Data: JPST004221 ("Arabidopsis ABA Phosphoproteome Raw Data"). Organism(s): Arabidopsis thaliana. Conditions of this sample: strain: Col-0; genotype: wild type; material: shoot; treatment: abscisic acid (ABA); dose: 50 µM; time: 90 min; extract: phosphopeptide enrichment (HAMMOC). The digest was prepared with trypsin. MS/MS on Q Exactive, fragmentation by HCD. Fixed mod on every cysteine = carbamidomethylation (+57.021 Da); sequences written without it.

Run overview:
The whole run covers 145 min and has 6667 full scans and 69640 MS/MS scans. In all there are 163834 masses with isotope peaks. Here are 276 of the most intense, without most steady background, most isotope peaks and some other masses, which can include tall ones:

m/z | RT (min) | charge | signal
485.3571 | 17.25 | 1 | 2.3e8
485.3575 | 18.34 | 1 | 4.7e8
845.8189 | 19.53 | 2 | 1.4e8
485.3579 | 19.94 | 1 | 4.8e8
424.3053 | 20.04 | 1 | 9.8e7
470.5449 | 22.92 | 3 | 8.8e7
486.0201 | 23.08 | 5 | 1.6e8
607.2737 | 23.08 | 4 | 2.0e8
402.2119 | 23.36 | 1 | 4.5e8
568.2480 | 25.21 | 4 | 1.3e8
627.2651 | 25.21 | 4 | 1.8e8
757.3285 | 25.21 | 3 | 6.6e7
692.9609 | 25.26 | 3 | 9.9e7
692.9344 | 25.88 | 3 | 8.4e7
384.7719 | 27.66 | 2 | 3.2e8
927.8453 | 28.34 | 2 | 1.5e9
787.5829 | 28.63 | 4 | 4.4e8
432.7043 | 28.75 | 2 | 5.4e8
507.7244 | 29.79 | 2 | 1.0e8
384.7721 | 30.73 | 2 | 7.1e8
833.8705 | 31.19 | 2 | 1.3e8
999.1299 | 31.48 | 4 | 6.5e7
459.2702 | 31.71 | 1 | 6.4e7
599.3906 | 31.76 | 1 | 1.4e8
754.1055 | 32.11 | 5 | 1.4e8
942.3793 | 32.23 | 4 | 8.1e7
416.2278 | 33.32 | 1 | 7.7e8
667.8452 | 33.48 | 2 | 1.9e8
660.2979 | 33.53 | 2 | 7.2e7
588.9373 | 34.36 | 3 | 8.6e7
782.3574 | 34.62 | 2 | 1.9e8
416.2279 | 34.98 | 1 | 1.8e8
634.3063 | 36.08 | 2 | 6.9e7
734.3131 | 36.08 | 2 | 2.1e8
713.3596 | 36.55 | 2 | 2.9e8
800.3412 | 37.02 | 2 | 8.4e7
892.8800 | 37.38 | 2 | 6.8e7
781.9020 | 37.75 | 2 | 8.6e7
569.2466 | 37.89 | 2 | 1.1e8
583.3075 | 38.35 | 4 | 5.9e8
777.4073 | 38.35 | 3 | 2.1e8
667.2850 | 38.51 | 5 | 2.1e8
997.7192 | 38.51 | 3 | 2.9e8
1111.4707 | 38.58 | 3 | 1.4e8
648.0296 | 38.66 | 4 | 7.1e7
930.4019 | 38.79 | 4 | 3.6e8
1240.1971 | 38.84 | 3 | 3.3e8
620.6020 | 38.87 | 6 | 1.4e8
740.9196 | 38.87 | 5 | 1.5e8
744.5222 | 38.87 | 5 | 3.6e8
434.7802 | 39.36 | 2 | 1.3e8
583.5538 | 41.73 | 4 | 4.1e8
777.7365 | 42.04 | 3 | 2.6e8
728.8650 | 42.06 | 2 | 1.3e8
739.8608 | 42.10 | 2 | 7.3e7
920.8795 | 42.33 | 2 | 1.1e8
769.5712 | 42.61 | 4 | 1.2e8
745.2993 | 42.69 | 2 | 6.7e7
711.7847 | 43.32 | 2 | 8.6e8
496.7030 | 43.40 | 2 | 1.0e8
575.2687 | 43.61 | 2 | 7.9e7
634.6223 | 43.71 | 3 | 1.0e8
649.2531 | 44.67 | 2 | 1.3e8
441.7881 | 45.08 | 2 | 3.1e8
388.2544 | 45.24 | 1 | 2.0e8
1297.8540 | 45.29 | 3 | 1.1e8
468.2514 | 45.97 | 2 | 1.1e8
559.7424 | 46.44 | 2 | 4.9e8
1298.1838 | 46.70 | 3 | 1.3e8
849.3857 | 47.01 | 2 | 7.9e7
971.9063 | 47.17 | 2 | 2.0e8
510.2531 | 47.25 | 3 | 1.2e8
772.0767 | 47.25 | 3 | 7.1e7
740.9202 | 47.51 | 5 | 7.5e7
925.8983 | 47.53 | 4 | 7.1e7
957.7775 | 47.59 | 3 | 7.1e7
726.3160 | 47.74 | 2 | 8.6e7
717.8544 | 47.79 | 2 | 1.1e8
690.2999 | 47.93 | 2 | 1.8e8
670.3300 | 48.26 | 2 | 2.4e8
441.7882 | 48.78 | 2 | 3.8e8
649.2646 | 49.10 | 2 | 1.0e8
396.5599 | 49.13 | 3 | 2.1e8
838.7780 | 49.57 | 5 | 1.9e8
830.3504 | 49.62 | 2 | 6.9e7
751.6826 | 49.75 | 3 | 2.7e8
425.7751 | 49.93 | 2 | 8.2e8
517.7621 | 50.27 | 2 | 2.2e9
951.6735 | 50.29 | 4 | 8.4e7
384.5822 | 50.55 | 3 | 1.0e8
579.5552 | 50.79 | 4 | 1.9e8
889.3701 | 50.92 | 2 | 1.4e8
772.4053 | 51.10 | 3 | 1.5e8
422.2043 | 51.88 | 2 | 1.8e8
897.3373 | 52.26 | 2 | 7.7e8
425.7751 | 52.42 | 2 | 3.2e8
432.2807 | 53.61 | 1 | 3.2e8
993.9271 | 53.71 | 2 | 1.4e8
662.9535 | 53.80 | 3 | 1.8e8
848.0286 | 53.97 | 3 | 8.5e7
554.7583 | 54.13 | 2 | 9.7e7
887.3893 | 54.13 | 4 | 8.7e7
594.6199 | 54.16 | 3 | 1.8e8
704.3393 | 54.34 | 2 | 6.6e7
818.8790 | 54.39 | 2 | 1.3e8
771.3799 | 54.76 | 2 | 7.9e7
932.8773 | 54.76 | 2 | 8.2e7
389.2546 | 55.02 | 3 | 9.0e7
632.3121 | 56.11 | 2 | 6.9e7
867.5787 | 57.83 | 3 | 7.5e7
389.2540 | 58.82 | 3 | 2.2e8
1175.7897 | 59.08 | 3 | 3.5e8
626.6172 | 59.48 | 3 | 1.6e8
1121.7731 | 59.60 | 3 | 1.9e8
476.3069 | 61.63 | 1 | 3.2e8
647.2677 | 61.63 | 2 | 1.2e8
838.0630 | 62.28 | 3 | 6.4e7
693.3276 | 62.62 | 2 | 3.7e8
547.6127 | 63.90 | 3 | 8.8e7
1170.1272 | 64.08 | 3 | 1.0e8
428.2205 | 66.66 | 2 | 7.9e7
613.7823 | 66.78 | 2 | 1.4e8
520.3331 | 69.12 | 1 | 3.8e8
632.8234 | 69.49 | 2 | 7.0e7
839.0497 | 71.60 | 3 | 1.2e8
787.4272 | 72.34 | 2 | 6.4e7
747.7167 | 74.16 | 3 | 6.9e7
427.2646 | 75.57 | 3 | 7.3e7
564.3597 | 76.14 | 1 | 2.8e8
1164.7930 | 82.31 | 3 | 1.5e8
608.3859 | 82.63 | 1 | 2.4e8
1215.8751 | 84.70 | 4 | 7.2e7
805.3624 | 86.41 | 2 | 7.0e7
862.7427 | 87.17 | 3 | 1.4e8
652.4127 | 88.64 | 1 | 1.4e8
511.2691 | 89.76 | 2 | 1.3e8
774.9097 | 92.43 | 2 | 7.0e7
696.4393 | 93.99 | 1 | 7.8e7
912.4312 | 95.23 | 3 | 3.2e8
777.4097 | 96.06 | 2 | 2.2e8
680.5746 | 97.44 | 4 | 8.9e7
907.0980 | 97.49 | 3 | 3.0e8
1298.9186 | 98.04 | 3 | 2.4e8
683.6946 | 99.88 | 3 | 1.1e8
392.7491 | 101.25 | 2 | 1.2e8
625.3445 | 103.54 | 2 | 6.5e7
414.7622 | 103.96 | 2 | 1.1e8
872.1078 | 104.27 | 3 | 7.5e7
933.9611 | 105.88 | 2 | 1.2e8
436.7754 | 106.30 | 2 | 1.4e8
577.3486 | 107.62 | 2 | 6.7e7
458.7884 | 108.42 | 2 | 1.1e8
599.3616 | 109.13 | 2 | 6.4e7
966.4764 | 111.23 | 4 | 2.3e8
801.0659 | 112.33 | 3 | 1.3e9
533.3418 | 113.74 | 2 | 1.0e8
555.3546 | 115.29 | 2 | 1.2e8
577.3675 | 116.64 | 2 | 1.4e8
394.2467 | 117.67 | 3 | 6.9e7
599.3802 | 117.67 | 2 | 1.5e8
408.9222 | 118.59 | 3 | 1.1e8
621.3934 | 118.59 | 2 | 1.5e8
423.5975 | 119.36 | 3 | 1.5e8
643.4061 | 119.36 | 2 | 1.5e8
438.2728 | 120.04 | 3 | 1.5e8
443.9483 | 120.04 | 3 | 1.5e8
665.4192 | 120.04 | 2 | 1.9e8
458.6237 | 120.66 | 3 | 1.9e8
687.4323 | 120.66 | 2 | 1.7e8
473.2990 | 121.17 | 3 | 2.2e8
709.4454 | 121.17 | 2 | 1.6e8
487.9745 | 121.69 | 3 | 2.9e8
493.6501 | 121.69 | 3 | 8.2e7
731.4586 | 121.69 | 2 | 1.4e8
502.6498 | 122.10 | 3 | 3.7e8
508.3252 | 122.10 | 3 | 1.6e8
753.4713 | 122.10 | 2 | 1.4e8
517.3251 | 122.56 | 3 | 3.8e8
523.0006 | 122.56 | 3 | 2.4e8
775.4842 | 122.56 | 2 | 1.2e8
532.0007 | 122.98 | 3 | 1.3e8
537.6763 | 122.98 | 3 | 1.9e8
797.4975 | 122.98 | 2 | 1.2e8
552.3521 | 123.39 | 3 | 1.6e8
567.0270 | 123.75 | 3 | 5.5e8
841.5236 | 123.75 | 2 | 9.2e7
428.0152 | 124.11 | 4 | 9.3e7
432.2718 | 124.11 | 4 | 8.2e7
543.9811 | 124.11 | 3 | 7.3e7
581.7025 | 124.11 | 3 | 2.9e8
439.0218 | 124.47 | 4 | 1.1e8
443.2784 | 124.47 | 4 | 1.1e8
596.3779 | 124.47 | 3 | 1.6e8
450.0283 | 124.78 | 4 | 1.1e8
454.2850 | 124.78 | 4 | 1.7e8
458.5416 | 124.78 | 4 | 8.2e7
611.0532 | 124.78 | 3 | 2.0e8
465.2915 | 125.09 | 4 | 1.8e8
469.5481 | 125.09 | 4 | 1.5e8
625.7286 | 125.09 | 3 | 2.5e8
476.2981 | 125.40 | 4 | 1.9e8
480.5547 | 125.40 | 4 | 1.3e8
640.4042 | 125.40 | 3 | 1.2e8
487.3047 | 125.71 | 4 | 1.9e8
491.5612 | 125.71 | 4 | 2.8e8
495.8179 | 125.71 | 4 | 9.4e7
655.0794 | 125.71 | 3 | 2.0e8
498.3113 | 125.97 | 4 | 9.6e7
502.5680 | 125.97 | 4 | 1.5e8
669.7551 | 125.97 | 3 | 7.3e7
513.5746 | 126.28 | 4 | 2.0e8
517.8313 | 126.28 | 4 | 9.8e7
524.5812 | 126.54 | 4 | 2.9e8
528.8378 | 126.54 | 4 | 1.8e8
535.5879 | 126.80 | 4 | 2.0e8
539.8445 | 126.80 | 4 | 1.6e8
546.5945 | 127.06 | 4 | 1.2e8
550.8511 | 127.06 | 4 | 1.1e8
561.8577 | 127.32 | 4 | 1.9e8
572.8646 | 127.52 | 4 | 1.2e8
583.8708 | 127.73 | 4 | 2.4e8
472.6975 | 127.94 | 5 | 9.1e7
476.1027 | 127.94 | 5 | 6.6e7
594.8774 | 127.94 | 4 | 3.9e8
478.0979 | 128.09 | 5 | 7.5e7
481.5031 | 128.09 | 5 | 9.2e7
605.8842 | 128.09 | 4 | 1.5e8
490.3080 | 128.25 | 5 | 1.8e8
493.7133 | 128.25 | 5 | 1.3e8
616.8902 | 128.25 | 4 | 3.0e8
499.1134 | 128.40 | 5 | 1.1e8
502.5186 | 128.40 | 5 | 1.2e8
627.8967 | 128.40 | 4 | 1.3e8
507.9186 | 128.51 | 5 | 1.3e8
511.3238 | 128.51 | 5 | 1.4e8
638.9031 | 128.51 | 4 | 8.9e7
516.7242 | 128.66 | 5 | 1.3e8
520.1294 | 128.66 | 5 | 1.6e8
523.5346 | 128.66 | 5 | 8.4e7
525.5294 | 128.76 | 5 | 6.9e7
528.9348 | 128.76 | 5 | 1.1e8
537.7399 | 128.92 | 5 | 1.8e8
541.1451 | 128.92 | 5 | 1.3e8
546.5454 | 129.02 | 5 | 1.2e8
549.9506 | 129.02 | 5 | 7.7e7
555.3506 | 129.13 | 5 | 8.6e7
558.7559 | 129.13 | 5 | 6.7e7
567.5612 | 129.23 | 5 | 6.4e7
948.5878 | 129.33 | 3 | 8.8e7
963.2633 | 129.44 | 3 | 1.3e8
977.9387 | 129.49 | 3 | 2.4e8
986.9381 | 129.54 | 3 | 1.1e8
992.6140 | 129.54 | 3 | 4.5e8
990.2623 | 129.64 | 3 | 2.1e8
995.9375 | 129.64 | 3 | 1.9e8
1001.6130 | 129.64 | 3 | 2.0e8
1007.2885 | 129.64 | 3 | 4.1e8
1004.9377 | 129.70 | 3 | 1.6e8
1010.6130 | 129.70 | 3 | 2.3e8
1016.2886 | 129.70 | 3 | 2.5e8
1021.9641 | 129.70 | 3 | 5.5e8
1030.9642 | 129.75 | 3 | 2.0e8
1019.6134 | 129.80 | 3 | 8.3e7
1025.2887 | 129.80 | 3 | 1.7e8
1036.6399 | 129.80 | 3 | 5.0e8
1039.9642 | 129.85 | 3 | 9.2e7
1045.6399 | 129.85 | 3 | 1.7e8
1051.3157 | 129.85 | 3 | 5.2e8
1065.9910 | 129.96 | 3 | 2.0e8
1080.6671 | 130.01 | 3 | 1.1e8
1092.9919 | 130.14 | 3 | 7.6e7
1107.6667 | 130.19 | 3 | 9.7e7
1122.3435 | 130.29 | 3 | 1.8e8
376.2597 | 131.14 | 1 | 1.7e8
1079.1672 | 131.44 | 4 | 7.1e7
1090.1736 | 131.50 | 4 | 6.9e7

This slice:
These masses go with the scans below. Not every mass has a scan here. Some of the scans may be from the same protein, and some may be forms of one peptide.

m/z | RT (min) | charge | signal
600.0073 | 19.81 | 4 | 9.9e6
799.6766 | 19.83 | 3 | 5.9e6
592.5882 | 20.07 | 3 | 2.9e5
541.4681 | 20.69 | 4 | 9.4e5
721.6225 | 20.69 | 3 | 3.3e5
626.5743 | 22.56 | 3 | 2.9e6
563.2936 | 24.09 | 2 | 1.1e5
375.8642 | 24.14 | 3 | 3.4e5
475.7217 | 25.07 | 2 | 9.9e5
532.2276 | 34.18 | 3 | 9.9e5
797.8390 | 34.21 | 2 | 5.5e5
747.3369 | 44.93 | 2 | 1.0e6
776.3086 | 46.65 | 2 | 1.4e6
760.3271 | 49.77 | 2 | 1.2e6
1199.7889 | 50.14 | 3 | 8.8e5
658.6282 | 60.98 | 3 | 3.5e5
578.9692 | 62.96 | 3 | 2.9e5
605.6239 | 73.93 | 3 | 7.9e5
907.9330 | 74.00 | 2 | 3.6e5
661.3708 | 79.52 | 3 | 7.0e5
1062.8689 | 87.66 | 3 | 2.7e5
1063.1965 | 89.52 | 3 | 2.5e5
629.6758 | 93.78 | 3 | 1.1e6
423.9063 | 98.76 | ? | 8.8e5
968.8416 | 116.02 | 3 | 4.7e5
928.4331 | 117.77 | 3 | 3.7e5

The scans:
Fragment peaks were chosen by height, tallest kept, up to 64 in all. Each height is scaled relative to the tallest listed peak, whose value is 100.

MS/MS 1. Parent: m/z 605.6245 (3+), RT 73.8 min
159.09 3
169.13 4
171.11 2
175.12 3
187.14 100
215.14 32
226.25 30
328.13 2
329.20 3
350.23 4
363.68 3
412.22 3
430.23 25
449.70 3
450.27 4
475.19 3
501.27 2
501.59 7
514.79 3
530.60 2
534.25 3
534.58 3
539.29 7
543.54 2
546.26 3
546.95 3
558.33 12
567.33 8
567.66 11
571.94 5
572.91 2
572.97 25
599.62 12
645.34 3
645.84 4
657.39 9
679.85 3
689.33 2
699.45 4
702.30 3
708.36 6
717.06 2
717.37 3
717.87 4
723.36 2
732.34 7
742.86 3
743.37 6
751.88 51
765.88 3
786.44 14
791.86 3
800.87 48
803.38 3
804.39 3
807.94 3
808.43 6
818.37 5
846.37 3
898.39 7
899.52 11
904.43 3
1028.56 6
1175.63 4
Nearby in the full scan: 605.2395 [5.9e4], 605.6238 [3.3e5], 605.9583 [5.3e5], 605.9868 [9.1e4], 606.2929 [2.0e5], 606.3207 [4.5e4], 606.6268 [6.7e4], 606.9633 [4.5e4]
ID: TLSGS(ph)NFEIEVKPADK, probability 0.95
Peaks accounted for:
y4	430.23
y5	558.33
y6	657.39
y6 2+	329.20
y7	786.44
y8	899.52
y8 2+	450.27
y9	1028.56
y9 2+	514.79
y10	1175.63
y11 2+	645.34
y14 2+	800.87
y15 3+	571.94
b2	215.14
y4-H2O	412.22
y12-H3PO4 2+	679.85
y13-H3PO4 2+	708.36
y14-H3PO4 2+	751.88
y14-H2O 2+	791.86
b7-H3PO4	689.33
b8-H3PO4	818.37
a2	187.14
precursor-H3PO4 3+	572.97
precursor-H2O 3+	599.62
y11 2+ isotope	645.84

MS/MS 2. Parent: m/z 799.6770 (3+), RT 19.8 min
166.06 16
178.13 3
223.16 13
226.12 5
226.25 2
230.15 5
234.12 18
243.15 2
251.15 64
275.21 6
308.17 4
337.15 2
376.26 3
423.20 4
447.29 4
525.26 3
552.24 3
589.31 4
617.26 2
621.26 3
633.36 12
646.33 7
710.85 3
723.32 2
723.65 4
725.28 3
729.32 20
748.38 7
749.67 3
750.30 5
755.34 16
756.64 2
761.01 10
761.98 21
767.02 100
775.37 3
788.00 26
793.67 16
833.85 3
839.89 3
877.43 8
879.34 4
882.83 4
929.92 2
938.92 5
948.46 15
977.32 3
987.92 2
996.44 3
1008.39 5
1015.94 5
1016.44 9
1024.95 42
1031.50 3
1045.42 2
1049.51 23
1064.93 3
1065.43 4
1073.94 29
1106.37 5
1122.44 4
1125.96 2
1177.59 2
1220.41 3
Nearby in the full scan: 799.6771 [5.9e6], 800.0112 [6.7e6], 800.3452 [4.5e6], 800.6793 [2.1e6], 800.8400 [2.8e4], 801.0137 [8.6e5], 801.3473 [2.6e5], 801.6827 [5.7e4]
ID: LHGDES(ph)EEENKTAEDGEATKK, probability 0.99
Peaks accounted for:
y2	275.21
y3	376.26
y4	447.29
y6	633.36
y7	748.38
y8	877.43
y9	948.46
y10	1049.51
y10 2+	525.26
y11 2+	589.31
y12 2+	646.33
y13 2+	710.85
y14 2+	775.37
y15 2+	839.89
y17 2+	987.92
y18 2+	1045.42
y19 2+	1073.94
y20 3+	761.98
b2	251.15
b3	308.17
b4	423.20
b5	552.24
b8	977.32
b9	1106.37
b10	1220.41
b12 2+	725.28
b15 2+	882.83
b20 2+	1125.96
y10-H2O	1031.50
y17-H3PO4 2+	938.92
y18-H3PO4 2+	996.44
y19-H3PO4 2+	1024.95
y19-H2O 2+	1064.93
y19-NH3 2+	1065.43
b6-H3PO4	621.26
b7-H3PO4	750.30
b8-H3PO4	879.34
b9-H3PO4	1008.39
b10-H3PO4	1122.44
b15-H3PO4 2+	833.85
a2	223.16
precursor-H3PO4 3+	767.02
precursor-H2O 3+	793.67
KT internal	230.15
NK internal	243.15

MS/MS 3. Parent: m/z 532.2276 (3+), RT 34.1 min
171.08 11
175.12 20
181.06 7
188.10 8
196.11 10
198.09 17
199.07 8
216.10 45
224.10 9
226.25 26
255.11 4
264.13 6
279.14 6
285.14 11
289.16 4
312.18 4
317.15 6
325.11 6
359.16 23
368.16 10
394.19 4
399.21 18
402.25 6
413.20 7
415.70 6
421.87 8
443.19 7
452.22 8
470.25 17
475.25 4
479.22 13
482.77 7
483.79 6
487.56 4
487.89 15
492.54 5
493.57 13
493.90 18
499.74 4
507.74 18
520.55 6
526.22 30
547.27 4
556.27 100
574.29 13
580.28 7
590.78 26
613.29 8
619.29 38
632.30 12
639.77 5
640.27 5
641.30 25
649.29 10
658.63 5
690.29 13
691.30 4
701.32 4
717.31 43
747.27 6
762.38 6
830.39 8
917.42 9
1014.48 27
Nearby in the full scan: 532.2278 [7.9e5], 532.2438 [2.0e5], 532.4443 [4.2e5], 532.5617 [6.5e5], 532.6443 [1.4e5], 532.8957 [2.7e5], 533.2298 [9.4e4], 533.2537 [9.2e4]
ID: TNTS(ph)PPSLCSASHR, probability 0.99
Peaks accounted for:
y1	175.12
y2	312.18
y3	399.21
y4	470.25
y5 2+	279.14
y6	717.31
y6 2+	359.16
y7	830.39
y7 2+	415.70
y8	917.42
y9	1014.48
y9 2+	507.74
y10 2+	556.27
y11 2+	639.77
y12 2+	690.29
b2	216.10
b3	317.15
y10-H2O 2+	547.27
y11-H3PO4 2+	590.78
y12-H3PO4 2+	641.30
b2-H2O	198.09
b2-NH3	199.07
b7-H2O	747.27
a2	188.10
precursor-H2O 3+	526.22
y11 2+ isotope	640.27

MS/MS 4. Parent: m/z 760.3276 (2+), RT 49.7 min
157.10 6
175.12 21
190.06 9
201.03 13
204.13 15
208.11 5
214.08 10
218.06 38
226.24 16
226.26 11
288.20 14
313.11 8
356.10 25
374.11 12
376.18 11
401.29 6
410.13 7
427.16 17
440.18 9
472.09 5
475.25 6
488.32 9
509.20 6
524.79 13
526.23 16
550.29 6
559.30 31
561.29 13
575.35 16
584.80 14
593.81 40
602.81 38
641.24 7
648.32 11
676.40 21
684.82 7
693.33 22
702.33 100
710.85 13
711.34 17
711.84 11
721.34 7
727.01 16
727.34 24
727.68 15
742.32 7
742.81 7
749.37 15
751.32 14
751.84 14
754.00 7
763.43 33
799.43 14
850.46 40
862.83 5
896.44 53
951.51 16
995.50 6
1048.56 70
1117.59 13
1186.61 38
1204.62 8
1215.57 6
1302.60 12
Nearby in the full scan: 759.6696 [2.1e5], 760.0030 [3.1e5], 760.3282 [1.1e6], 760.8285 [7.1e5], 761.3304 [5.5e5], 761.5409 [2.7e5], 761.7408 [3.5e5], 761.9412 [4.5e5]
ID: GCSS(ph)PTSSTSSILR, probability 0.99
Peaks accounted for:
y1	175.12
y2	288.20
y3	401.29
y4	488.32
y5	575.35
y6	676.40
y7	763.43
y8	850.46
y9	951.51
y10	1048.56
y10 2+	524.79
y11	1215.57
y12	1302.60
b2	218.06
b4	472.09
y11-H3PO4	1117.59
y11-H3PO4 2+	559.30
y12-H3PO4	1204.62
y12-H3PO4 2+	602.81
b4-H3PO4	374.11
a2	190.06
precursor-H3PO4 2+	711.34
precursor-H2O 2+	751.32

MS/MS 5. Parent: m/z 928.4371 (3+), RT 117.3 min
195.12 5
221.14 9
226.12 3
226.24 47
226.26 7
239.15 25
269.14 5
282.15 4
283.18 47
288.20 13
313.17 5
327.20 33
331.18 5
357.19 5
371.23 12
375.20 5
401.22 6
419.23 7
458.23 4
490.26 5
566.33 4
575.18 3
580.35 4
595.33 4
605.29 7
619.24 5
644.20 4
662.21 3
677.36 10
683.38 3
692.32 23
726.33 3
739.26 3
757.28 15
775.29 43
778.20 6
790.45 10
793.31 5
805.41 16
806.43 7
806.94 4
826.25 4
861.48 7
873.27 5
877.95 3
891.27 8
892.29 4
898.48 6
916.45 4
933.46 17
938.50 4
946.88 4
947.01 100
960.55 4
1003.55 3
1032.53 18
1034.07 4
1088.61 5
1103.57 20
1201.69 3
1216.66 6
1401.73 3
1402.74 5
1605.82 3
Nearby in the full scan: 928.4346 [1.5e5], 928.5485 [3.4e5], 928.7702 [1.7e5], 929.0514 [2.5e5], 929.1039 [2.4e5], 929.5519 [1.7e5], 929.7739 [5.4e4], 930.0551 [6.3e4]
ID: S(ph)SSM(ox)SSDLPPSPLGQLAVQLSDSDLR, probability 0.35 or SSS(ph)M(ox)SSDLPPSPLGQLAVQLSDSDLR, probability 0.20 or SS(ph)SM(ox)SSDLPPSPLGQLAVQLSDSDLR, probability 0.20 or SSSM(ox)S(ph)SDLPPSPLGQLAVQLSDSDLR, probability 0.15
Peaks accounted for (top candidate):
y2	288.20
y4	490.26
y5	605.29
y6	692.32
y7	805.41
y8	933.46
y9	1032.53
y10	1103.57
y11	1216.66
y13	1401.73
y17 2+	898.48
y18 2+	947.01
y19 2+	1003.55
b7	778.20
b8	891.27
y8-NH3	916.45
y8-H2O 2+	458.23
y18-NH3 2+	938.50
b8-H3PO4	793.31
b8-H2O	873.27
PPS internal	282.15
PLGQLA internal	580.35
y13 isotope	1402.74

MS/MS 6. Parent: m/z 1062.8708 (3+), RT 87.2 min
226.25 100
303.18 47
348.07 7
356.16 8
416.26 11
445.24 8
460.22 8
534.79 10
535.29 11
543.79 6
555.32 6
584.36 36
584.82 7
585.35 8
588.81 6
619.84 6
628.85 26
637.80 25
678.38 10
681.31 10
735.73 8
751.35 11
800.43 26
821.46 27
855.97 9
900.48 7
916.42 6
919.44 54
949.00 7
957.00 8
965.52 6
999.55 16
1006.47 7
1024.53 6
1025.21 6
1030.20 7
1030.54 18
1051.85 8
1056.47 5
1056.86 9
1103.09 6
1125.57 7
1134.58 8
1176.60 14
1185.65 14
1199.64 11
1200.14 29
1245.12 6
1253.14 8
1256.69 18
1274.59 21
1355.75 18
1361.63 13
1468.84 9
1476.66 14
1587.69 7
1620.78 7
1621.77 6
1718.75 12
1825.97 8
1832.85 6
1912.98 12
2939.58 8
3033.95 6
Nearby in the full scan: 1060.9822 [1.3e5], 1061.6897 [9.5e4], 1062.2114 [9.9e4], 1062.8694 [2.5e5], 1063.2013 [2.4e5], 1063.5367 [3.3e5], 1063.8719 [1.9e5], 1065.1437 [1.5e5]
ID: SATGKPLSSAVSVAVLNQDSPNGSPAS(ph)PAIQR, probability 0.99
Peaks accounted for:
y2	303.18
y3	416.26
y6	751.35
y8	919.44
y8 2+	460.22
y9	1006.47
y12	1274.59
y12 2+	637.80
y13	1361.63
y13 2+	681.31
y14	1476.66
y16	1718.75
y17 2+	916.42
b5	445.24
b10	900.48
b11	999.55
b12 2+	543.79
b13	1185.65
b14	1256.69
b14 2+	628.85
b15	1355.75
b15 2+	678.38
b16	1468.84
b18 2+	855.97
b19	1825.97
b20 2+	957.00
b24 2+	1134.58
y8-H3PO4	821.46
y10-H3PO4	965.52
y12-H3PO4	1176.60
y12-H3PO4 2+	588.81
y15-NH3	1587.69
y16-H3PO4	1620.78
b12-H2O 2+	534.79
b14-H2O 2+	619.84
b24-H2O 2+	1125.57
b27-H3PO4 2+	1253.14
precursor-H3PO4 3+	1030.20
precursor-H2O 3+	1056.86
SPNG internal	356.16
PLSSAV internal	555.32
b12-H2O 2+ isotope	535.29
precursor-H3PO4 3+ isotope	1030.54

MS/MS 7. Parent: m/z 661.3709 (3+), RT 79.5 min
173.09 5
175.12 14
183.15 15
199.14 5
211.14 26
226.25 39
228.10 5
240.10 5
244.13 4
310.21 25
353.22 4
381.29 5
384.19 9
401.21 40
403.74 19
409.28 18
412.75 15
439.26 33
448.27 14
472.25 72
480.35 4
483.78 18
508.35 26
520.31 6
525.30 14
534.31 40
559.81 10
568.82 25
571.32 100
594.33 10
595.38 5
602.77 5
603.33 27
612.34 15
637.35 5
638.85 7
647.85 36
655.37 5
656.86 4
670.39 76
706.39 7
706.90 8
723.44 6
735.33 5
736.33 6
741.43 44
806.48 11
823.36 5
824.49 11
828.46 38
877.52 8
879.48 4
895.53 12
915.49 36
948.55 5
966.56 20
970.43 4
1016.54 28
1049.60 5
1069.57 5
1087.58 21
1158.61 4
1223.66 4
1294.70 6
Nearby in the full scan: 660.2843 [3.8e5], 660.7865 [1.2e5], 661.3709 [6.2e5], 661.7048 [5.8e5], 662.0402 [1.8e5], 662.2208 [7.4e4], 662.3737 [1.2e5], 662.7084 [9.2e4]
ID: PLVVVSQTAATSSAVVAPER, probability 0.99
Peaks accounted for:
y1	175.12
y3	401.21
y4	472.25
y5	571.32
y6	670.39
y7	741.43
y8	828.46
y9	915.49
y10	1016.54
y11	1087.58
y12	1158.61
b2	211.14
b3	310.21
b4	409.28
b5	508.35
b6	595.38
b7	723.44
b8	824.49
b9	895.53
b10	966.56
y3-NH3	384.19
y11-H2O	1069.57
b8-H2O	806.48
b9-H2O	877.52
b10-H2O	948.55
b11-H2O	1049.60
b13-H2O	1223.66
b14-H2O	1294.70
a2	183.15
a4	381.29
a5	480.35
precursor-H2O 3+	655.37
TA internal	173.09
VV internal	199.14
TAA internal	244.13

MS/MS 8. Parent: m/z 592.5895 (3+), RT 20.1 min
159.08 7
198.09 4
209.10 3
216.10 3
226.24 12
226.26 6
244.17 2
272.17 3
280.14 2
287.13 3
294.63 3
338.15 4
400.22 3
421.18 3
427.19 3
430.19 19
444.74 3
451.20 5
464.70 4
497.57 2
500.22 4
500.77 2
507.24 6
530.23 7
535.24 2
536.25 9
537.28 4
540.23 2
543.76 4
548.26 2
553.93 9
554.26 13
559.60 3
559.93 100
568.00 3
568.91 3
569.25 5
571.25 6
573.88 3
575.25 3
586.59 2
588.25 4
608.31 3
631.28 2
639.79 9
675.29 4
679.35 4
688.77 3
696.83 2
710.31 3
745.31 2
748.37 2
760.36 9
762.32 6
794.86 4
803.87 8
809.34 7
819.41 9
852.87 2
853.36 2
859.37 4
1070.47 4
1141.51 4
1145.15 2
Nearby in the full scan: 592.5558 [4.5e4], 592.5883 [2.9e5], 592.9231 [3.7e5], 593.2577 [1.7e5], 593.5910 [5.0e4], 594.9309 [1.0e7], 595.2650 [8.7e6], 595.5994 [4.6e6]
ID: ASGALHAAAS(ph)PSSHCGSK, probability 0.99
Peaks accounted for:
y4	451.20
y5	588.25
y5 2+	294.63
y6	675.29
y6 2+	338.15
y7	762.32
y8	859.37
y8 2+	430.19
y13 2+	688.77
y14 2+	745.31
y16 2+	809.34
y17 3+	568.91
b2	159.08
b3	216.10
b4	287.13
b5	400.22
b6	537.28
b7	608.31
b8	679.35
y8-H2O 2+	421.18
y9-H3PO4 2+	464.70
y10-H3PO4 2+	500.22
y11-H3PO4	1070.47
y12-H3PO4	1141.51
y12-H3PO4 2+	571.25
y13-H3PO4 2+	639.79
y16-H3PO4 2+	760.36
y17-H3PO4 2+	803.87
b3-H2O	198.09
b10-H3PO4	819.41
precursor-H3PO4 3+	559.93
precursor-H2O 3+	586.59
HA internal	209.10
HAA internal	280.14
y17 3+ isotope	569.25

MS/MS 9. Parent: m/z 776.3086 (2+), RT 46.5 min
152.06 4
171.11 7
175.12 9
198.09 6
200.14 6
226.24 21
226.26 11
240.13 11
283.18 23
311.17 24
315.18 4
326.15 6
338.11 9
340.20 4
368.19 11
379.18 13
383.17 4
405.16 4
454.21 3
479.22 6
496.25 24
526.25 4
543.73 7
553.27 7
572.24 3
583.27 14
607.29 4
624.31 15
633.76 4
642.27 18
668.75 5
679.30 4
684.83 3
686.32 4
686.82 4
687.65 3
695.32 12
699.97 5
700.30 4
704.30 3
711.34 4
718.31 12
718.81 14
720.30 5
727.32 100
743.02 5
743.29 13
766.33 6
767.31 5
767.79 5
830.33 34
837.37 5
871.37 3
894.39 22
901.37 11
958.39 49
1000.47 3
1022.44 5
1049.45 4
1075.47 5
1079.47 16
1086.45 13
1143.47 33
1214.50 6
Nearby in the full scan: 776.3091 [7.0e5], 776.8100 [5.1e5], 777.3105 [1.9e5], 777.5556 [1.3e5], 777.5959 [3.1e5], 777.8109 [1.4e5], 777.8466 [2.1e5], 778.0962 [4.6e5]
ID: GIS(ph)AGQGASCGFGM(ox)R, probability 0.99
Peaks accounted for:
y1	175.12
y3	379.18
y4	526.25
y5	583.27
y6	743.29
y7	830.33
y8	901.37
y9	958.39
y10	1086.45
y10 2+	543.73
y11	1143.47
y11 2+	572.24
y12	1214.50
b2	171.11
b3	338.11
y3-CH4SO	315.18
y6-CH4SO	679.30
y7-CH4SO	766.33
y8-CH4SO	837.37
y9-CH4SO	894.39
y10-CH4SO	1022.44
y11-CH4SO	1079.47
y13-H3PO4 2+	642.27
b3-H3PO4	240.13
b4-H3PO4	311.17
b5-H3PO4	368.19
b6-H3PO4	496.25
b7-H3PO4	553.27
b8-H3PO4	624.31
b9-H3PO4	711.34
b10-H3PO4	871.37
b12-H3PO4	1075.47
precursor-H3PO4 2+	727.32
precursor-NH3 2+	767.79

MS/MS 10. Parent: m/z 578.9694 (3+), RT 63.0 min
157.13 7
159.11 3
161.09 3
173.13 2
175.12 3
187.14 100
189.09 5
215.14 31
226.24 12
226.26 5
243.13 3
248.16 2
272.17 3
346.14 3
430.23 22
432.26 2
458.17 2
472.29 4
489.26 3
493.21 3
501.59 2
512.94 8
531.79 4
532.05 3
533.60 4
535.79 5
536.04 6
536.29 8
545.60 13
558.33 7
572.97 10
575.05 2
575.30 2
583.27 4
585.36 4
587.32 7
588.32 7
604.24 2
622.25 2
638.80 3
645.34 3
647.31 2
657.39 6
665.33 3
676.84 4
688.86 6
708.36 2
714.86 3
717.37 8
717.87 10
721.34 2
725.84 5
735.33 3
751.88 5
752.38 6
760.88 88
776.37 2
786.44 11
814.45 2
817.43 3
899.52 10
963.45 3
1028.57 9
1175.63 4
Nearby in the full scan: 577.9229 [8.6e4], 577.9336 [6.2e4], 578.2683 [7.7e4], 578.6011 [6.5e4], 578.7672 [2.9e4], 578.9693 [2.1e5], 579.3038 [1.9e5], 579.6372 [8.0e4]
Relative to scan 1, this peptide measures about 79.97 Da lighter. Shared peaks include that scan's y4, y5, y6, y7, y8, y9, y10 and y11 2+. Moved by the same mass, divided by the ion's charge: scan 1's y14 2+ to 760.88.
ID: TLSGSNFEIEVKPADK, probability 0.99
Peaks accounted for:
y4	430.23
y5	558.33
y6	657.39
y7	786.44
y8	899.52
y9	1028.57
y10	1175.63
y10 2+	588.32
y11 2+	645.34
y12 2+	688.86
y13 2+	717.37
y14 2+	760.88
y15 2+	817.43
b2	215.14
y13-H2O 2+	708.36
y14-H2O 2+	751.88
y14-NH3 2+	752.38
a2	187.14
precursor-H2O 3+	572.97
EI internal	243.13
SGSN internal	346.14
y13 2+ isotope	717.87

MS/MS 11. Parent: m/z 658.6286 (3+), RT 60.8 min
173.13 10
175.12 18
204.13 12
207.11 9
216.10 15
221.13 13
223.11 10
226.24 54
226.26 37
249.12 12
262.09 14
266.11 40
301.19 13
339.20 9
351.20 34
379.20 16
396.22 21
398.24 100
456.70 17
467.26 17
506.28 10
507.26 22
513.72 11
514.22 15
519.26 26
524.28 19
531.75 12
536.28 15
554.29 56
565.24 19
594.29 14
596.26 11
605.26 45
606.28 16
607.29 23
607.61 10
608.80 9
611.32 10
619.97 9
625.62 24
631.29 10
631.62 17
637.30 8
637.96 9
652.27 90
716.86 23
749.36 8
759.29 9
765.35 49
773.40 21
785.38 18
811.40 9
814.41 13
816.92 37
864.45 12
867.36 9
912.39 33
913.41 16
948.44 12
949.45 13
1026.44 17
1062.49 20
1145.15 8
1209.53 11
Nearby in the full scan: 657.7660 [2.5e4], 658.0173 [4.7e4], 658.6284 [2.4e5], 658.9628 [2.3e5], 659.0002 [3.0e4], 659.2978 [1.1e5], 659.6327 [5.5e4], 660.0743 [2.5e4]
ID: QGPLQSSSYNM(ox)LSS(ph)PPGK, probability 0.99
Peaks accounted for:
y2	204.13
y3	301.19
y4	398.24
y5	565.24
y6	652.27
y7	765.35
y8	912.39
y8 2+	456.70
y9	1026.44
y9 2+	513.72
b4	396.22
b5	524.28
b6	611.32
b8	785.38
b9	948.44
b10	1062.49
b11	1209.53
y5-H3PO4	467.26
y6-H3PO4	554.29
y8-H3PO4	814.41
b3-NH3	266.11
b4-NH3	379.20
b5-H2O	506.28
b5-NH3	507.26
b6-NH3	594.29
precursor-CH4SO 3+	637.30
QS internal	216.10
NM(ox) internal	262.09
PLQ internal	339.20
b9 isotope	949.45

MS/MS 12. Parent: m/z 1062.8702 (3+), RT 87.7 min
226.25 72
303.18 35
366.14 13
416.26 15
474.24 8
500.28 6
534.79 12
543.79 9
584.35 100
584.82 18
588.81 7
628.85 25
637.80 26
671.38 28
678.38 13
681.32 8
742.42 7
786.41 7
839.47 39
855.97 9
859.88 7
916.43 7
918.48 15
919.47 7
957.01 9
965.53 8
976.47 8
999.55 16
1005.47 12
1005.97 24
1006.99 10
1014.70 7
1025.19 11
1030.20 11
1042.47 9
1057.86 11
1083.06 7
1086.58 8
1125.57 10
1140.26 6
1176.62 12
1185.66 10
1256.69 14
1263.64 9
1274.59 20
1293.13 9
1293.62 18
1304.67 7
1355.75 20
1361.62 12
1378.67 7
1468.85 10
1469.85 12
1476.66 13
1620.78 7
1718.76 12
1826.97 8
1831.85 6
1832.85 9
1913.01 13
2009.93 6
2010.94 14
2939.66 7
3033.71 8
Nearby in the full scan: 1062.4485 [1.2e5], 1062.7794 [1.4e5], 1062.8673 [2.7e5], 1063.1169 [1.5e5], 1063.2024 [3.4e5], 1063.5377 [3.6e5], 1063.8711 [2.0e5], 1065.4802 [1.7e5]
The same precursor as scan 6 and at about the same time. A modification may sit on another residue here, which would move the fragments between the two sites. Recurring here: scan 6's y3, y12, y12 2+, y13, y13 2+, y14, y16 and y17 2+.
ID: SATGKPLSSAVSVAVLNQDSPNGS(ph)PASPAIQR, probability 0.99
Peaks accounted for:
y2	303.18
y3	416.26
y5	584.35
y6	671.38
y8	839.47
y12	1274.59
y12 2+	637.80
y13	1361.62
y13 2+	681.32
y14	1476.66
y16	1718.76
y16 2+	859.88
y17	1831.85
y17 2+	916.43
b8	742.42
b11	999.55
b11 2+	500.28
b12	1086.58
b12 2+	543.79
b13	1185.66
b14	1256.69
b14 2+	628.85
b15	1355.75
b15 2+	678.38
b16	1468.85
b18 2+	855.97
b20	1913.01
b20 2+	957.01
y10-H3PO4	965.53
y12-H3PO4	1176.62
y12-H3PO4 2+	588.81
y13-H3PO4	1263.64
y14-H3PO4	1378.67
y16-H3PO4	1620.78
b12-H2O 2+	534.79
b13-NH3 2+	584.82
b24-H3PO4 2+	1125.57
b27-H2O 2+	1293.13
b27-NH3 2+	1293.62
precursor-H3PO4 3+	1030.20
b16 isotope	1469.85
y17 isotope	1832.85

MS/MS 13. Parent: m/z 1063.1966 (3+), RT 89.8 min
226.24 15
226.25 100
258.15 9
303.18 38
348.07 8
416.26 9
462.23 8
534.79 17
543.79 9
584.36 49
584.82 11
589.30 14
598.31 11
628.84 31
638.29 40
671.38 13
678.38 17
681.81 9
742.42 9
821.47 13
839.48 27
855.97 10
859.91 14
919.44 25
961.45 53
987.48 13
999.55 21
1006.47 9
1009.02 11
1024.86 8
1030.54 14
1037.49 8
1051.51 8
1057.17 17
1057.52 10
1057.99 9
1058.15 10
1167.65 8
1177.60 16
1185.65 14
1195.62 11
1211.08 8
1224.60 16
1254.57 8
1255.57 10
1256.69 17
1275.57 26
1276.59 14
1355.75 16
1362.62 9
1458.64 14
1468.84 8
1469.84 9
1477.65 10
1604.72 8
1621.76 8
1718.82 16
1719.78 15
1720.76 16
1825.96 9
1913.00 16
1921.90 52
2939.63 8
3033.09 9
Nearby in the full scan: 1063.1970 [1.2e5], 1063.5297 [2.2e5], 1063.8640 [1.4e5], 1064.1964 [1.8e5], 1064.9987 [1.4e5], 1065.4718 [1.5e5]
Relative to scan 6, this peptide measures about 0.98 Da heavier. Recurring here: scan 6's b15, b15 2+, b16, b18 2+, b19, y2, y3 and y9. Moved by the same mass, divided by the ion's charge: scan 6's y12 to 1275.57, y12 2+ to 638.29, y13 to 1362.62, y13 2+ to 681.81, y14 to 1477.65.
ID: SATGKPLSSAVSVAVLNQDSPN(deam)GS(ph)PASPAIQR, probability 0.90
Peaks accounted for:
y2	303.18
y3	416.26
y5	584.36
y6	671.38
y8	839.48
y9	1006.47
y12	1275.57
y12 2+	638.29
y13	1362.62
y13 2+	681.81
y14	1477.65
y20 2+	1051.51
b8	742.42
b11	999.55
b12 2+	543.79
b13	1185.65
b14	1256.69
b14 2+	628.84
b15	1355.75
b15 2+	678.38
b16	1468.84
b18 2+	855.97
b19	1825.96
b20	1913.00
y8-H2O	821.47
y12-H3PO4	1177.60
y12-H3PO4 2+	589.30
y16-H3PO4	1621.76
b12-H2O 2+	534.79
b13-H2O	1167.65
b13-NH3 2+	584.82
precursor-H3PO4 3+	1030.54
precursor-H2O 3+	1057.17
precursor-NH3 3+	1057.52
SAV internal	258.15
b16 isotope	1469.84

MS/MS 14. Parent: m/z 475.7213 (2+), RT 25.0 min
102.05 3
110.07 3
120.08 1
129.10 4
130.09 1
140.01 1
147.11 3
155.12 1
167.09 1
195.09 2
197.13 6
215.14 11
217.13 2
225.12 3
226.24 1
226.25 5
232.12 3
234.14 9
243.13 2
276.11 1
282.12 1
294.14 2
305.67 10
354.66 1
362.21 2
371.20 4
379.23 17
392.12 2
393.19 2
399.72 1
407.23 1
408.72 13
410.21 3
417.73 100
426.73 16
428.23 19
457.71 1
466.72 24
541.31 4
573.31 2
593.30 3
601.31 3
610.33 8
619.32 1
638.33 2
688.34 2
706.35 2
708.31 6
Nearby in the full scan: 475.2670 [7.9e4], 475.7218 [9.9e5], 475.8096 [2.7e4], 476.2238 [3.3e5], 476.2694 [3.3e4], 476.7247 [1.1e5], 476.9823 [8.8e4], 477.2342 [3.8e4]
ID: ELS(ph)LGHSK, probability 0.99
Peaks accounted for:
y1	147.11
y2	234.14
y3	371.20
y4	428.23
y5	541.31
y6	708.31
y6 2+	354.66
b2	243.13
y1-H2O	129.10
y1-NH3	130.09
y4-H2O	410.21
y6-H3PO4	610.33
y6-H3PO4 2+	305.67
y7-H3PO4 2+	362.21
b2-H2O	225.12
b3-H2O	392.12
b6-H3PO4	619.32
b7-H3PO4	706.35
a1	102.05
a2	215.14
precursor-H3PO4 2+	426.73
precursor-H2O 2+	466.72
GH-CO internal	167.09
GH internal	195.09
GHS internal	282.12
imm(H)	110.07

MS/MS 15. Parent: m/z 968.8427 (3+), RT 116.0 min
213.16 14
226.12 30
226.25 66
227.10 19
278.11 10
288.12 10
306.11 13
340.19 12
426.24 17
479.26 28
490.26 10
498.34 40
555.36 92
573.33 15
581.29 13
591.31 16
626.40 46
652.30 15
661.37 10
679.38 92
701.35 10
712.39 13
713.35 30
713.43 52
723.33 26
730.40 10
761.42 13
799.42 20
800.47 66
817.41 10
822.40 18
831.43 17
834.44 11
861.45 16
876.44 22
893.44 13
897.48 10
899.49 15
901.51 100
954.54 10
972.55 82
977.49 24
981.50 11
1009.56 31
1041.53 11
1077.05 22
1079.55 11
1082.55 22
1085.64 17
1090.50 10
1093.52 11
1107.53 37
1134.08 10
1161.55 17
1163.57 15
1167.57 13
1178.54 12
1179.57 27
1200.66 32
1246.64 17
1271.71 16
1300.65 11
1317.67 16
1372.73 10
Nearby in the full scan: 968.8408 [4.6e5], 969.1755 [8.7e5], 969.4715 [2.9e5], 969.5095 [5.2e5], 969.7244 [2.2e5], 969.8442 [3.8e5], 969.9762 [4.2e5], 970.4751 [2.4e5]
ID: LVTESSLS(ph)PLPLSQTADLATSSAGPLLR, probability 0.80 or LVTES(ph)SLSPLPLSQTADLATSSAGPLLR, probability 0.05 or LVTESS(ph)LSPLPLSQTADLATSSAGPLLR, probability 0.05
Peaks accounted for (top candidate):
y4	498.34
y5	555.36
y6	626.40
y7	713.43
y8	800.47
y9	901.51
y10	972.55
y11	1085.64
y12	1200.66
y13	1271.71
y14	1372.73
y18 2+	899.49
b2	213.16
b7	730.40
b10	1107.53
b12	1317.67
y10-H2O	954.54
y21-NH3 2+	1079.55
b7-H2O	712.39
b8-H3PO4	799.42
b10-H3PO4	1009.56
AGP internal	226.12
TAD internal	288.12
PLSQ internal	426.24

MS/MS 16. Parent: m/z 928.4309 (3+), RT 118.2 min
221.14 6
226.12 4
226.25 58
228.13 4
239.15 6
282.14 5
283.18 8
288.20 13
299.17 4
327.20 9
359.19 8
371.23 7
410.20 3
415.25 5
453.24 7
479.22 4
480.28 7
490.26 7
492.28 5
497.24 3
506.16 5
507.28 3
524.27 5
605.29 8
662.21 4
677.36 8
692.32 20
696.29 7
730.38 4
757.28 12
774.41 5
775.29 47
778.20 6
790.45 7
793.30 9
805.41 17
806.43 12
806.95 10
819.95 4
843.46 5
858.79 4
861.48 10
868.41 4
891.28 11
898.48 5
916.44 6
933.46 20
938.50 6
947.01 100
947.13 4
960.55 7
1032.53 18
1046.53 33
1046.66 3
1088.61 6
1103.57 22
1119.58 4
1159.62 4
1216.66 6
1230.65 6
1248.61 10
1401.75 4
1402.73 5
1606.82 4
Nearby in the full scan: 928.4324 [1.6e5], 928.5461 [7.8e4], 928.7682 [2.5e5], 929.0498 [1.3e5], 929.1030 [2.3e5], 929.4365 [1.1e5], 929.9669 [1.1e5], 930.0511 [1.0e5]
ID: S(ph)SSM(ox)SSDLPPSPLGQLAVQLSDSDLR, probability 0.40 or SSS(ph)M(ox)SSDLPPSPLGQLAVQLSDSDLR, probability 0.20 or SS(ph)SM(ox)SSDLPPSPLGQLAVQLSDSDLR, probability 0.15 or SSSM(ox)S(ph)SDLPPSPLGQLAVQLSDSDLR, probability 0.15
Peaks accounted for (top candidate):
y2	288.20
y4	490.26
y5	605.29
y6	692.32
y7	805.41
y8	933.46
y9	1032.53
y10	1103.57
y11	1216.66
y15 2+	806.43
y17 2+	898.48
y18 2+	947.01
b7	778.20
b8	891.28
y8-NH3	916.44
y18-NH3 2+	938.50
b8-H3PO4	793.30
VQ internal	228.13
PPS internal	282.14
LGQ internal	299.17
PPSPL internal	492.28

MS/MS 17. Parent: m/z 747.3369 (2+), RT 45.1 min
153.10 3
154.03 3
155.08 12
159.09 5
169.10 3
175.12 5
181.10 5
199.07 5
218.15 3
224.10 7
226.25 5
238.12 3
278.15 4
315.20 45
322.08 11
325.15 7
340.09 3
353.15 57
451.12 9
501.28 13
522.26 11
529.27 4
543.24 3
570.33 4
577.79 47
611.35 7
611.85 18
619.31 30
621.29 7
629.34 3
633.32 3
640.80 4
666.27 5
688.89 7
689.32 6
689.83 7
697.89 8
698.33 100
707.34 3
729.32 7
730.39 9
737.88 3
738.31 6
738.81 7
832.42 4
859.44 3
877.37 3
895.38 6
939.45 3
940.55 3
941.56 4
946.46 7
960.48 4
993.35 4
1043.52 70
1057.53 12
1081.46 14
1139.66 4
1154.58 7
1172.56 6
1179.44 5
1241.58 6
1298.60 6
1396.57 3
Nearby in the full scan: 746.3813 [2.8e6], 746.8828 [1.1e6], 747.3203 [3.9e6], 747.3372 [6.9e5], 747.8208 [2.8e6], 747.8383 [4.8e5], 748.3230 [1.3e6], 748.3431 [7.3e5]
ID: TGT(ph)PPQAQTLEDR, probability 0.90 or T(ph)GTPPQAQTLEDR, probability 0.10
Peaks accounted for (top candidate):
y1	175.12
y5	633.32
y7	832.42
y8	960.48
y9	1057.53
y9 2+	529.27
y10	1154.58
y10 2+	577.79
b3	340.09
y11-H3PO4 2+	619.31
b3-H2O	322.08

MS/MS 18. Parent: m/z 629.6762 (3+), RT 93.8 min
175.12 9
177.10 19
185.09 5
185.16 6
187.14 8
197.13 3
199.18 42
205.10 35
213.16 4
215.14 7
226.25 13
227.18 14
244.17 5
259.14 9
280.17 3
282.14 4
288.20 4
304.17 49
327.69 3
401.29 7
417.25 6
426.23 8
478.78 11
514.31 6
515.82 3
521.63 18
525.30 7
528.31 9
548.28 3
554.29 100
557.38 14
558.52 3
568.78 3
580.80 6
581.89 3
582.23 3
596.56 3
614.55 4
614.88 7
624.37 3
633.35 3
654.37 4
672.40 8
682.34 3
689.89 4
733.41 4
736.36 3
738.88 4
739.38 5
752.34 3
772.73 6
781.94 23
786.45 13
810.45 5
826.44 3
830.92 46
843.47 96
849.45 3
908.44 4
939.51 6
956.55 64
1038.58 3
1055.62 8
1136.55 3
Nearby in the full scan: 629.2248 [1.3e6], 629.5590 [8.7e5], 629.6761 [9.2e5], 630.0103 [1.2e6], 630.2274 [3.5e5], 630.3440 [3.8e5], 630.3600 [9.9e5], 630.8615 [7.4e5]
ID: LIPSLQVVEGVAS(ph)PNKR, probability 0.99
Peaks accounted for:
y1	175.12
y4	514.31
y8	908.44
y10	1136.55
y10 2+	568.78
y12 2+	682.34
y13 2+	738.88
y15 2+	830.92
y15 3+	554.29
b2	227.18
y6-H3PO4	654.37
y6-H3PO4 2+	327.69
y9-H3PO4	939.51
y12-H3PO4 2+	633.35
y13-H3PO4 2+	689.89
y14-H3PO4 2+	733.41
y15-H3PO4 2+	781.94
a2	199.18
PSLQ internal	426.23
PSLQV internal	525.30
PSLQVV internal	624.37
y13 2+ isotope	739.38
Looks chimeric with: GFVLGNDGVLLR, charge 2, m/z 630.36; its peaks: b2 205.10, y2 288.20, b3 304.17, y3 401.29, b4 417.25, y5 557.38, y6 672.40, y7 786.45, y8 843.47, y9 956.55, y10 1055.62

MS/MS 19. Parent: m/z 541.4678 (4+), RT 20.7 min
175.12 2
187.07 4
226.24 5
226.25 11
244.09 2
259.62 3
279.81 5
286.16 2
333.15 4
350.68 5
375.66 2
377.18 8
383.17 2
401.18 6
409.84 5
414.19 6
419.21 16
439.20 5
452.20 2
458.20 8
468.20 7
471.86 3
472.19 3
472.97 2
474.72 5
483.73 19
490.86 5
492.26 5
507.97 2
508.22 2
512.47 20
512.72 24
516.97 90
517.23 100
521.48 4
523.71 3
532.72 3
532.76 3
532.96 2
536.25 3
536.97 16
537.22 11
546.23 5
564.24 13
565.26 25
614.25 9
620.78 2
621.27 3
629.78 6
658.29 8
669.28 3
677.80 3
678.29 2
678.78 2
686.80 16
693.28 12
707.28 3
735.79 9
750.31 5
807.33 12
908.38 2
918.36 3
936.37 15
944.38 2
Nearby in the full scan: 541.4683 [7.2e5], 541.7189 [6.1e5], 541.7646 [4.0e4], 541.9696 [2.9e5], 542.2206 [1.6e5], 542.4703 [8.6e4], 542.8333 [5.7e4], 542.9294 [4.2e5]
ID: ERDYEGGEYEHEGGGRS(ph)R, probability 0.99
Peaks accounted for:
y1	175.12
y6	669.28
y8 2+	468.20
y9 2+	532.72
y10 2+	614.25
y10 3+	409.84
y11 2+	678.78
y12 2+	707.28
y12 3+	471.86
y13 2+	735.79
y13 3+	490.86
b3	401.18
b4	564.24
b5	693.28
b6	750.31
b6 2+	375.66
b7	807.33
b8	936.37
y7-H3PO4 2+	350.68
y8-H3PO4 2+	419.21
y9-H3PO4 2+	483.73
y9-H2O 2+	523.71
y10-H3PO4 2+	565.26
y11-H3PO4 2+	629.78
y12-H3PO4 2+	658.29
y13-H3PO4 2+	686.80
b3-H2O	383.17
b4-H2O	546.23
b8-H2O	918.36
a4	536.25
a8	908.38
precursor-H3PO4 4+	516.97
precursor-H2O 4+	536.97
precursor-NH3 4+	537.22
EG internal	187.07
EGG internal	244.09
y12 3+ isotope	472.19
precursor-H3PO4 4+ isotope	517.23

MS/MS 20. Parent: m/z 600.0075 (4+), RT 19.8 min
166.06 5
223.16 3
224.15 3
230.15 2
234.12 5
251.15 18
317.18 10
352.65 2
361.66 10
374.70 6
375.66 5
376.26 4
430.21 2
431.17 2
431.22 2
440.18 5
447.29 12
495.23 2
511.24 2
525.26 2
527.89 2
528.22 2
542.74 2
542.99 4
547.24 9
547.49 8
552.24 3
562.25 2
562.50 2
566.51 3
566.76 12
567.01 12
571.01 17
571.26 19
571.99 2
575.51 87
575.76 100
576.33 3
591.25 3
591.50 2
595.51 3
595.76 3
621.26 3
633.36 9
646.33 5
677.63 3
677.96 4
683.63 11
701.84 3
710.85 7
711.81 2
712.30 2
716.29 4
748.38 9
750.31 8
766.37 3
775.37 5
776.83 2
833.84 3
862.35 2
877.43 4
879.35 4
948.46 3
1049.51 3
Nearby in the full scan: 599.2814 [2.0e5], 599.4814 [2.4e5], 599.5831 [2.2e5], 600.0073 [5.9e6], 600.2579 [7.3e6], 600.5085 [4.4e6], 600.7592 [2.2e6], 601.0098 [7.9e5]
Same neutral mass as scan 2, at another charge and at about the same time. Shared peaks include scan 2's y7, y8, y9, y10, y10 2+, y12 2+, y13 2+ and y14 2+.
ID: LHGDES(ph)EEENKTAEDGEATKK, probability 0.99
Peaks accounted for:
y3	376.26
y4	447.29
y4 2+	224.15
y5	576.33
y6	633.36
y6 2+	317.18
y7	748.38
y7 2+	374.70
y8	877.43
y9	948.46
y10	1049.51
y10 2+	525.26
y12 2+	646.33
y12 3+	431.22
y13 2+	710.85
y14 2+	775.37
y19 3+	716.29
b2	251.15
b5	552.24
y8-H2O 2+	430.21
y13-H2O 2+	701.84
y14-H2O 2+	766.37
b6-H3PO4	621.26
b7-H3PO4	750.31
b7-H3PO4 2+	375.66
b8-H3PO4	879.35
b8-H3PO4 2+	440.18
b13-H3PO4 2+	711.81
b15-H3PO4 2+	833.84
b16-H3PO4 2+	862.35
a2	223.16
precursor-H3PO4 4+	575.51
precursor-H2O 4+	595.51
precursor-NH3 4+	595.76
KT internal	230.15
precursor-H3PO4 4+ isotope	575.76

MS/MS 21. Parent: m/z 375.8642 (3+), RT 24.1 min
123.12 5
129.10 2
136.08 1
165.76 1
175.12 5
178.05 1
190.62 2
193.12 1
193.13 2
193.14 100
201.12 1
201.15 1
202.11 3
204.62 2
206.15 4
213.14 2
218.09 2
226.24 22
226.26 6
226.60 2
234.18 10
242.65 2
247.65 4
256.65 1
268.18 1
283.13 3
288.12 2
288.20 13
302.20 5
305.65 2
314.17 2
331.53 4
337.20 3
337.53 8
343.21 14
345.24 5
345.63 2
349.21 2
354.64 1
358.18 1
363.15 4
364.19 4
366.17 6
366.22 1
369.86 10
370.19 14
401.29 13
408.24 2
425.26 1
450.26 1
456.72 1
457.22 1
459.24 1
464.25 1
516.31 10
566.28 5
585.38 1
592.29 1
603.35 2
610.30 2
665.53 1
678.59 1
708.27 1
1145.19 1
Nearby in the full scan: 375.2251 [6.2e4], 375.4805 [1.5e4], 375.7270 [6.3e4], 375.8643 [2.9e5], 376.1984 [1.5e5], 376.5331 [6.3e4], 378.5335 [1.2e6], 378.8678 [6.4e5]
ID: KRS(ph)ASDLLR, probability 0.98
Peaks accounted for:
y1	175.12
y2	288.20
y3	401.29
y3 2+	201.15
y4	516.31
y5	603.35
b3 2+	226.60
b6 2+	363.15
y8-H3PO4 2+	450.26
b2-NH3	268.18
b3-NH3 2+	218.09
b4-H3PO4	425.26
b4-H3PO4 2+	213.14
b5-H3PO4 2+	256.65
b6-NH3	708.27
b6-H3PO4 2+	314.17
b6-NH3 2+	354.64
precursor-H3PO4 3+	343.21
precursor-H2O 3+	369.86
precursor-NH3 3+	370.19

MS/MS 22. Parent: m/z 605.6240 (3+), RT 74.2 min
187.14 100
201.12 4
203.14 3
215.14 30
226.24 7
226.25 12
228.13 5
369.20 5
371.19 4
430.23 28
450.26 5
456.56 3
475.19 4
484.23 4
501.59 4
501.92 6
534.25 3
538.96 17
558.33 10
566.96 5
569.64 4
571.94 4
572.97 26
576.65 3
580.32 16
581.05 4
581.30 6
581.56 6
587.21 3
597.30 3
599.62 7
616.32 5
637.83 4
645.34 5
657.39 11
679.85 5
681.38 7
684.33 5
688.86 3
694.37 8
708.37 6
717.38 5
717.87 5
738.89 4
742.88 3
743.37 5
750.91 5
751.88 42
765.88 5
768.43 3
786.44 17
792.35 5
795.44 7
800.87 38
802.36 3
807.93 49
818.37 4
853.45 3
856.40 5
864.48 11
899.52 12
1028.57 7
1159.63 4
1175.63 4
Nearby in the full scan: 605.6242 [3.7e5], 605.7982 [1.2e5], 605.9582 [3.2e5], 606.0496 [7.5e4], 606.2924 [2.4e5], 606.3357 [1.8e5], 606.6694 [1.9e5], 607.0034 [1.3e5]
The same precursor as scan 1 and at about the same time. Recurring here: scan 1's y7, y8, y8 2+, y9, y10, y11 2+, y14 2+ and y15 3+.
ID: TLSGS(ph)NFEIEVKPADK, probability 0.85 or TLS(ph)GSNFEIEVKPADK, probability 0.10
Peaks accounted for (top candidate):
y4	430.23
y5	558.33
y6	657.39
y7	786.44
y8	899.52
y8 2+	450.26
y9	1028.57
y10	1175.63
y11 2+	645.34
y14 2+	800.87
y14 3+	534.25
y15 3+	571.94
b2	215.14
y7-H2O	768.43
y12-H3PO4 2+	679.85
y13-H3PO4 2+	708.37
y14-H3PO4 2+	751.88
y14-NH3 2+	792.35
b8-H3PO4	818.37
a2	187.14
precursor-H3PO4 3+	572.97
precursor-H2O 3+	599.62
LS internal	201.12

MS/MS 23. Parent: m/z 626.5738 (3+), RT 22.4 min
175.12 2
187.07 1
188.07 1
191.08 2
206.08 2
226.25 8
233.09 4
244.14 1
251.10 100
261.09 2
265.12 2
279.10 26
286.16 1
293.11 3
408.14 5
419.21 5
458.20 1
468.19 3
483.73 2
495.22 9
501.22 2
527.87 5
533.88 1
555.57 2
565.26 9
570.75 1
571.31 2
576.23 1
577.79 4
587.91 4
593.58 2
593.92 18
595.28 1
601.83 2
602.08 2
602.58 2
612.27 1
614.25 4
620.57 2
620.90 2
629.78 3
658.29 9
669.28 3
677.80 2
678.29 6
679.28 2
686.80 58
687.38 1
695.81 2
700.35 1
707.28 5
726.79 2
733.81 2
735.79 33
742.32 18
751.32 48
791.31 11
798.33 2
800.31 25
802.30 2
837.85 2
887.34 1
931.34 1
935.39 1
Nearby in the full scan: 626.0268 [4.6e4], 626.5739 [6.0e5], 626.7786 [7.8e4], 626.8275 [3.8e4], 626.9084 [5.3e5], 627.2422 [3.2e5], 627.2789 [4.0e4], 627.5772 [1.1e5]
Relative to scan 19, this peptide measures about 285.14 Da lighter. The peaks in common include scan 19's y1, y6, y8 2+, y10 2+, y12 2+ and y13 2+. Shifted by that mass: that scan's b4 to 279.10 (b2 here), b5 to 408.14 (b3 here).
ID: DYEGGEYEHEGGGRS(ph)R, probability 0.99
Peaks accounted for:
y1	175.12
y5	612.27
y6	669.28
y7	798.33
y8	935.39
y8 2+	468.19
y10 2+	614.25
y12 2+	707.28
y13 2+	735.79
y14 2+	800.31
y14 3+	533.88
b2	279.10
b3	408.14
y2-H3PO4	244.14
y6-H3PO4	571.31
y6-H3PO4 2+	286.16
y7-H3PO4	700.35
y8-H3PO4 2+	419.21
y9-H3PO4 2+	483.73
y10-H3PO4 2+	565.26
y11-H3PO4 2+	629.78
y12-H3PO4 2+	658.29
y13-H3PO4 2+	686.80
y13-H2O 2+	726.79
y14-H3PO4 2+	751.32
y14-H2O 2+	791.31
b2-H2O	261.09
a2	251.10
precursor-H3PO4 3+	593.92
precursor-H2O 3+	620.57
precursor-NH3 3+	620.90
EG internal	187.07
YE-CO internal	265.12
YE internal	293.11

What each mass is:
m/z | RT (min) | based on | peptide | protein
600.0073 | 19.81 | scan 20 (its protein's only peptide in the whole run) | LHGDES(ph)EEENKTAEDGEATKK | EDA7 (rests on one peptide)
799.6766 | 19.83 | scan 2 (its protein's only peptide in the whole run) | LHGDES(ph)EEENKTAEDGEATKK | EDA7 (rests on one peptide)
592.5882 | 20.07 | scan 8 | ASGALHAAAS(ph)PSSHCGSK | F24K9.26
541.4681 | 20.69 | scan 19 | ERDYEGGEYEHEGGGRS(ph)R | RNU1
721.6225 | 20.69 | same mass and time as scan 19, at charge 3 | ERDYEGGEYEHEGGGRS(ph)R | RNU1
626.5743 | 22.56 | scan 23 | DYEGGEYEHEGGGRS(ph)R | RNU1
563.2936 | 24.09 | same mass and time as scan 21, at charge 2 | KRS(ph)ASDLLR | MED14
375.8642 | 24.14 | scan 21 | KRS(ph)ASDLLR | MED14
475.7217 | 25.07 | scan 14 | ELS(ph)LGHSK | Uncharacterized protein At2g25800 (O82317)
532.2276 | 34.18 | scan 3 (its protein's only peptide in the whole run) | TNTS(ph)PPSLCSASHR | hypothetical protein (A0A7G2EK30) (rests on one peptide)
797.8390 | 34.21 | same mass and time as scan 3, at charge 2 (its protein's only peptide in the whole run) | TNTS(ph)PPSLCSASHR | hypothetical protein (A0A7G2EK30) (rests on one peptide)
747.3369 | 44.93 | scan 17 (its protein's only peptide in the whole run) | TGT(ph)PPQAQTLEDR (site uncertain) | At4g08510 (O81469) (rests on one peptide)
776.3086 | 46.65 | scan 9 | GIS(ph)AGQGASCGFGM(ox)R | RPL15
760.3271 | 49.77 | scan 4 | GCSS(ph)PTSSTSSILR | F24K9.26
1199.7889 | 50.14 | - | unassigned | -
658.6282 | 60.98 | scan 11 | QGPLQSSSYNM(ox)LSS(ph)PPGK | MED14
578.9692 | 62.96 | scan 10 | TLSGSNFEIEVKPADK | RAD23D
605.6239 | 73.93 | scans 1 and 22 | TLSGS(ph)NFEIEVKPADK | RAD23D
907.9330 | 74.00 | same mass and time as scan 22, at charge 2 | TLSGS(ph)NFEIEVKPADK (site uncertain) | RAD23D
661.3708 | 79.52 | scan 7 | PLVVVSQTAATSSAVVAPER | RPL15
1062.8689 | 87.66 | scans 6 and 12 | SATGKPLSSAVSVAVLNQDSPNGSPAS(ph)PAIQR | Uncharacterized protein At2g25800 (O82317)
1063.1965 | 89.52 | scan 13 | SATGKPLSSAVSVAVLNQDSPN(deam)GS(ph)PASPAIQR | Uncharacterized protein At2g25800 (O82317)
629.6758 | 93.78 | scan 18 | LIPSLQVVEGVAS(ph)PNKR | MED14
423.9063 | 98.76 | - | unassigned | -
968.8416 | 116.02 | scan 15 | LVTESSLS(ph)PLPLSQTADLATSSAGPLLR (site uncertain) | MED14
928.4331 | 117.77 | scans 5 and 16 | S(ph)SSM(ox)SSDLPPSPLGQLAVQLSDSDLR (site uncertain) | Uncharacterized protein At2g25800 (O82317)

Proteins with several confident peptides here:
- Scans 4 and 8: 2 peptides of At3g11590/F24K9_26 (F24K9.26, Q9CAW9). These scans cover residues 21-34 and 69-86 of its 622 residues.
- Scans 5, 6, 12, 13, 14 and 16: 3 peptides of Uncharacterized protein At2g25800 (At2g25800, O82317). These scans cover residues 7-14, 30-55 and 68-99 of its 993 residues.
- Scans 7 and 9: 2 peptides of Large ribosomal subunit protein uL15c (RPL15, P25873). These scans cover residues 61-80 and 102-116 of its 277 residues.
- Scans 11, 15, 18 and 21: 4 peptides of Mediator of RNA polymerase II transcription subunit 14 (MED14, Q9SR02). These scans cover residues 690-707, 744-771 and 778-803 of its 1703 residues.
- Scans 19 and 23: 2 peptides of U1 small nuclear ribonucleoprotein 70 kDa (RNU1, Q42404). These scans cover residues 352-369 of its 427 residues.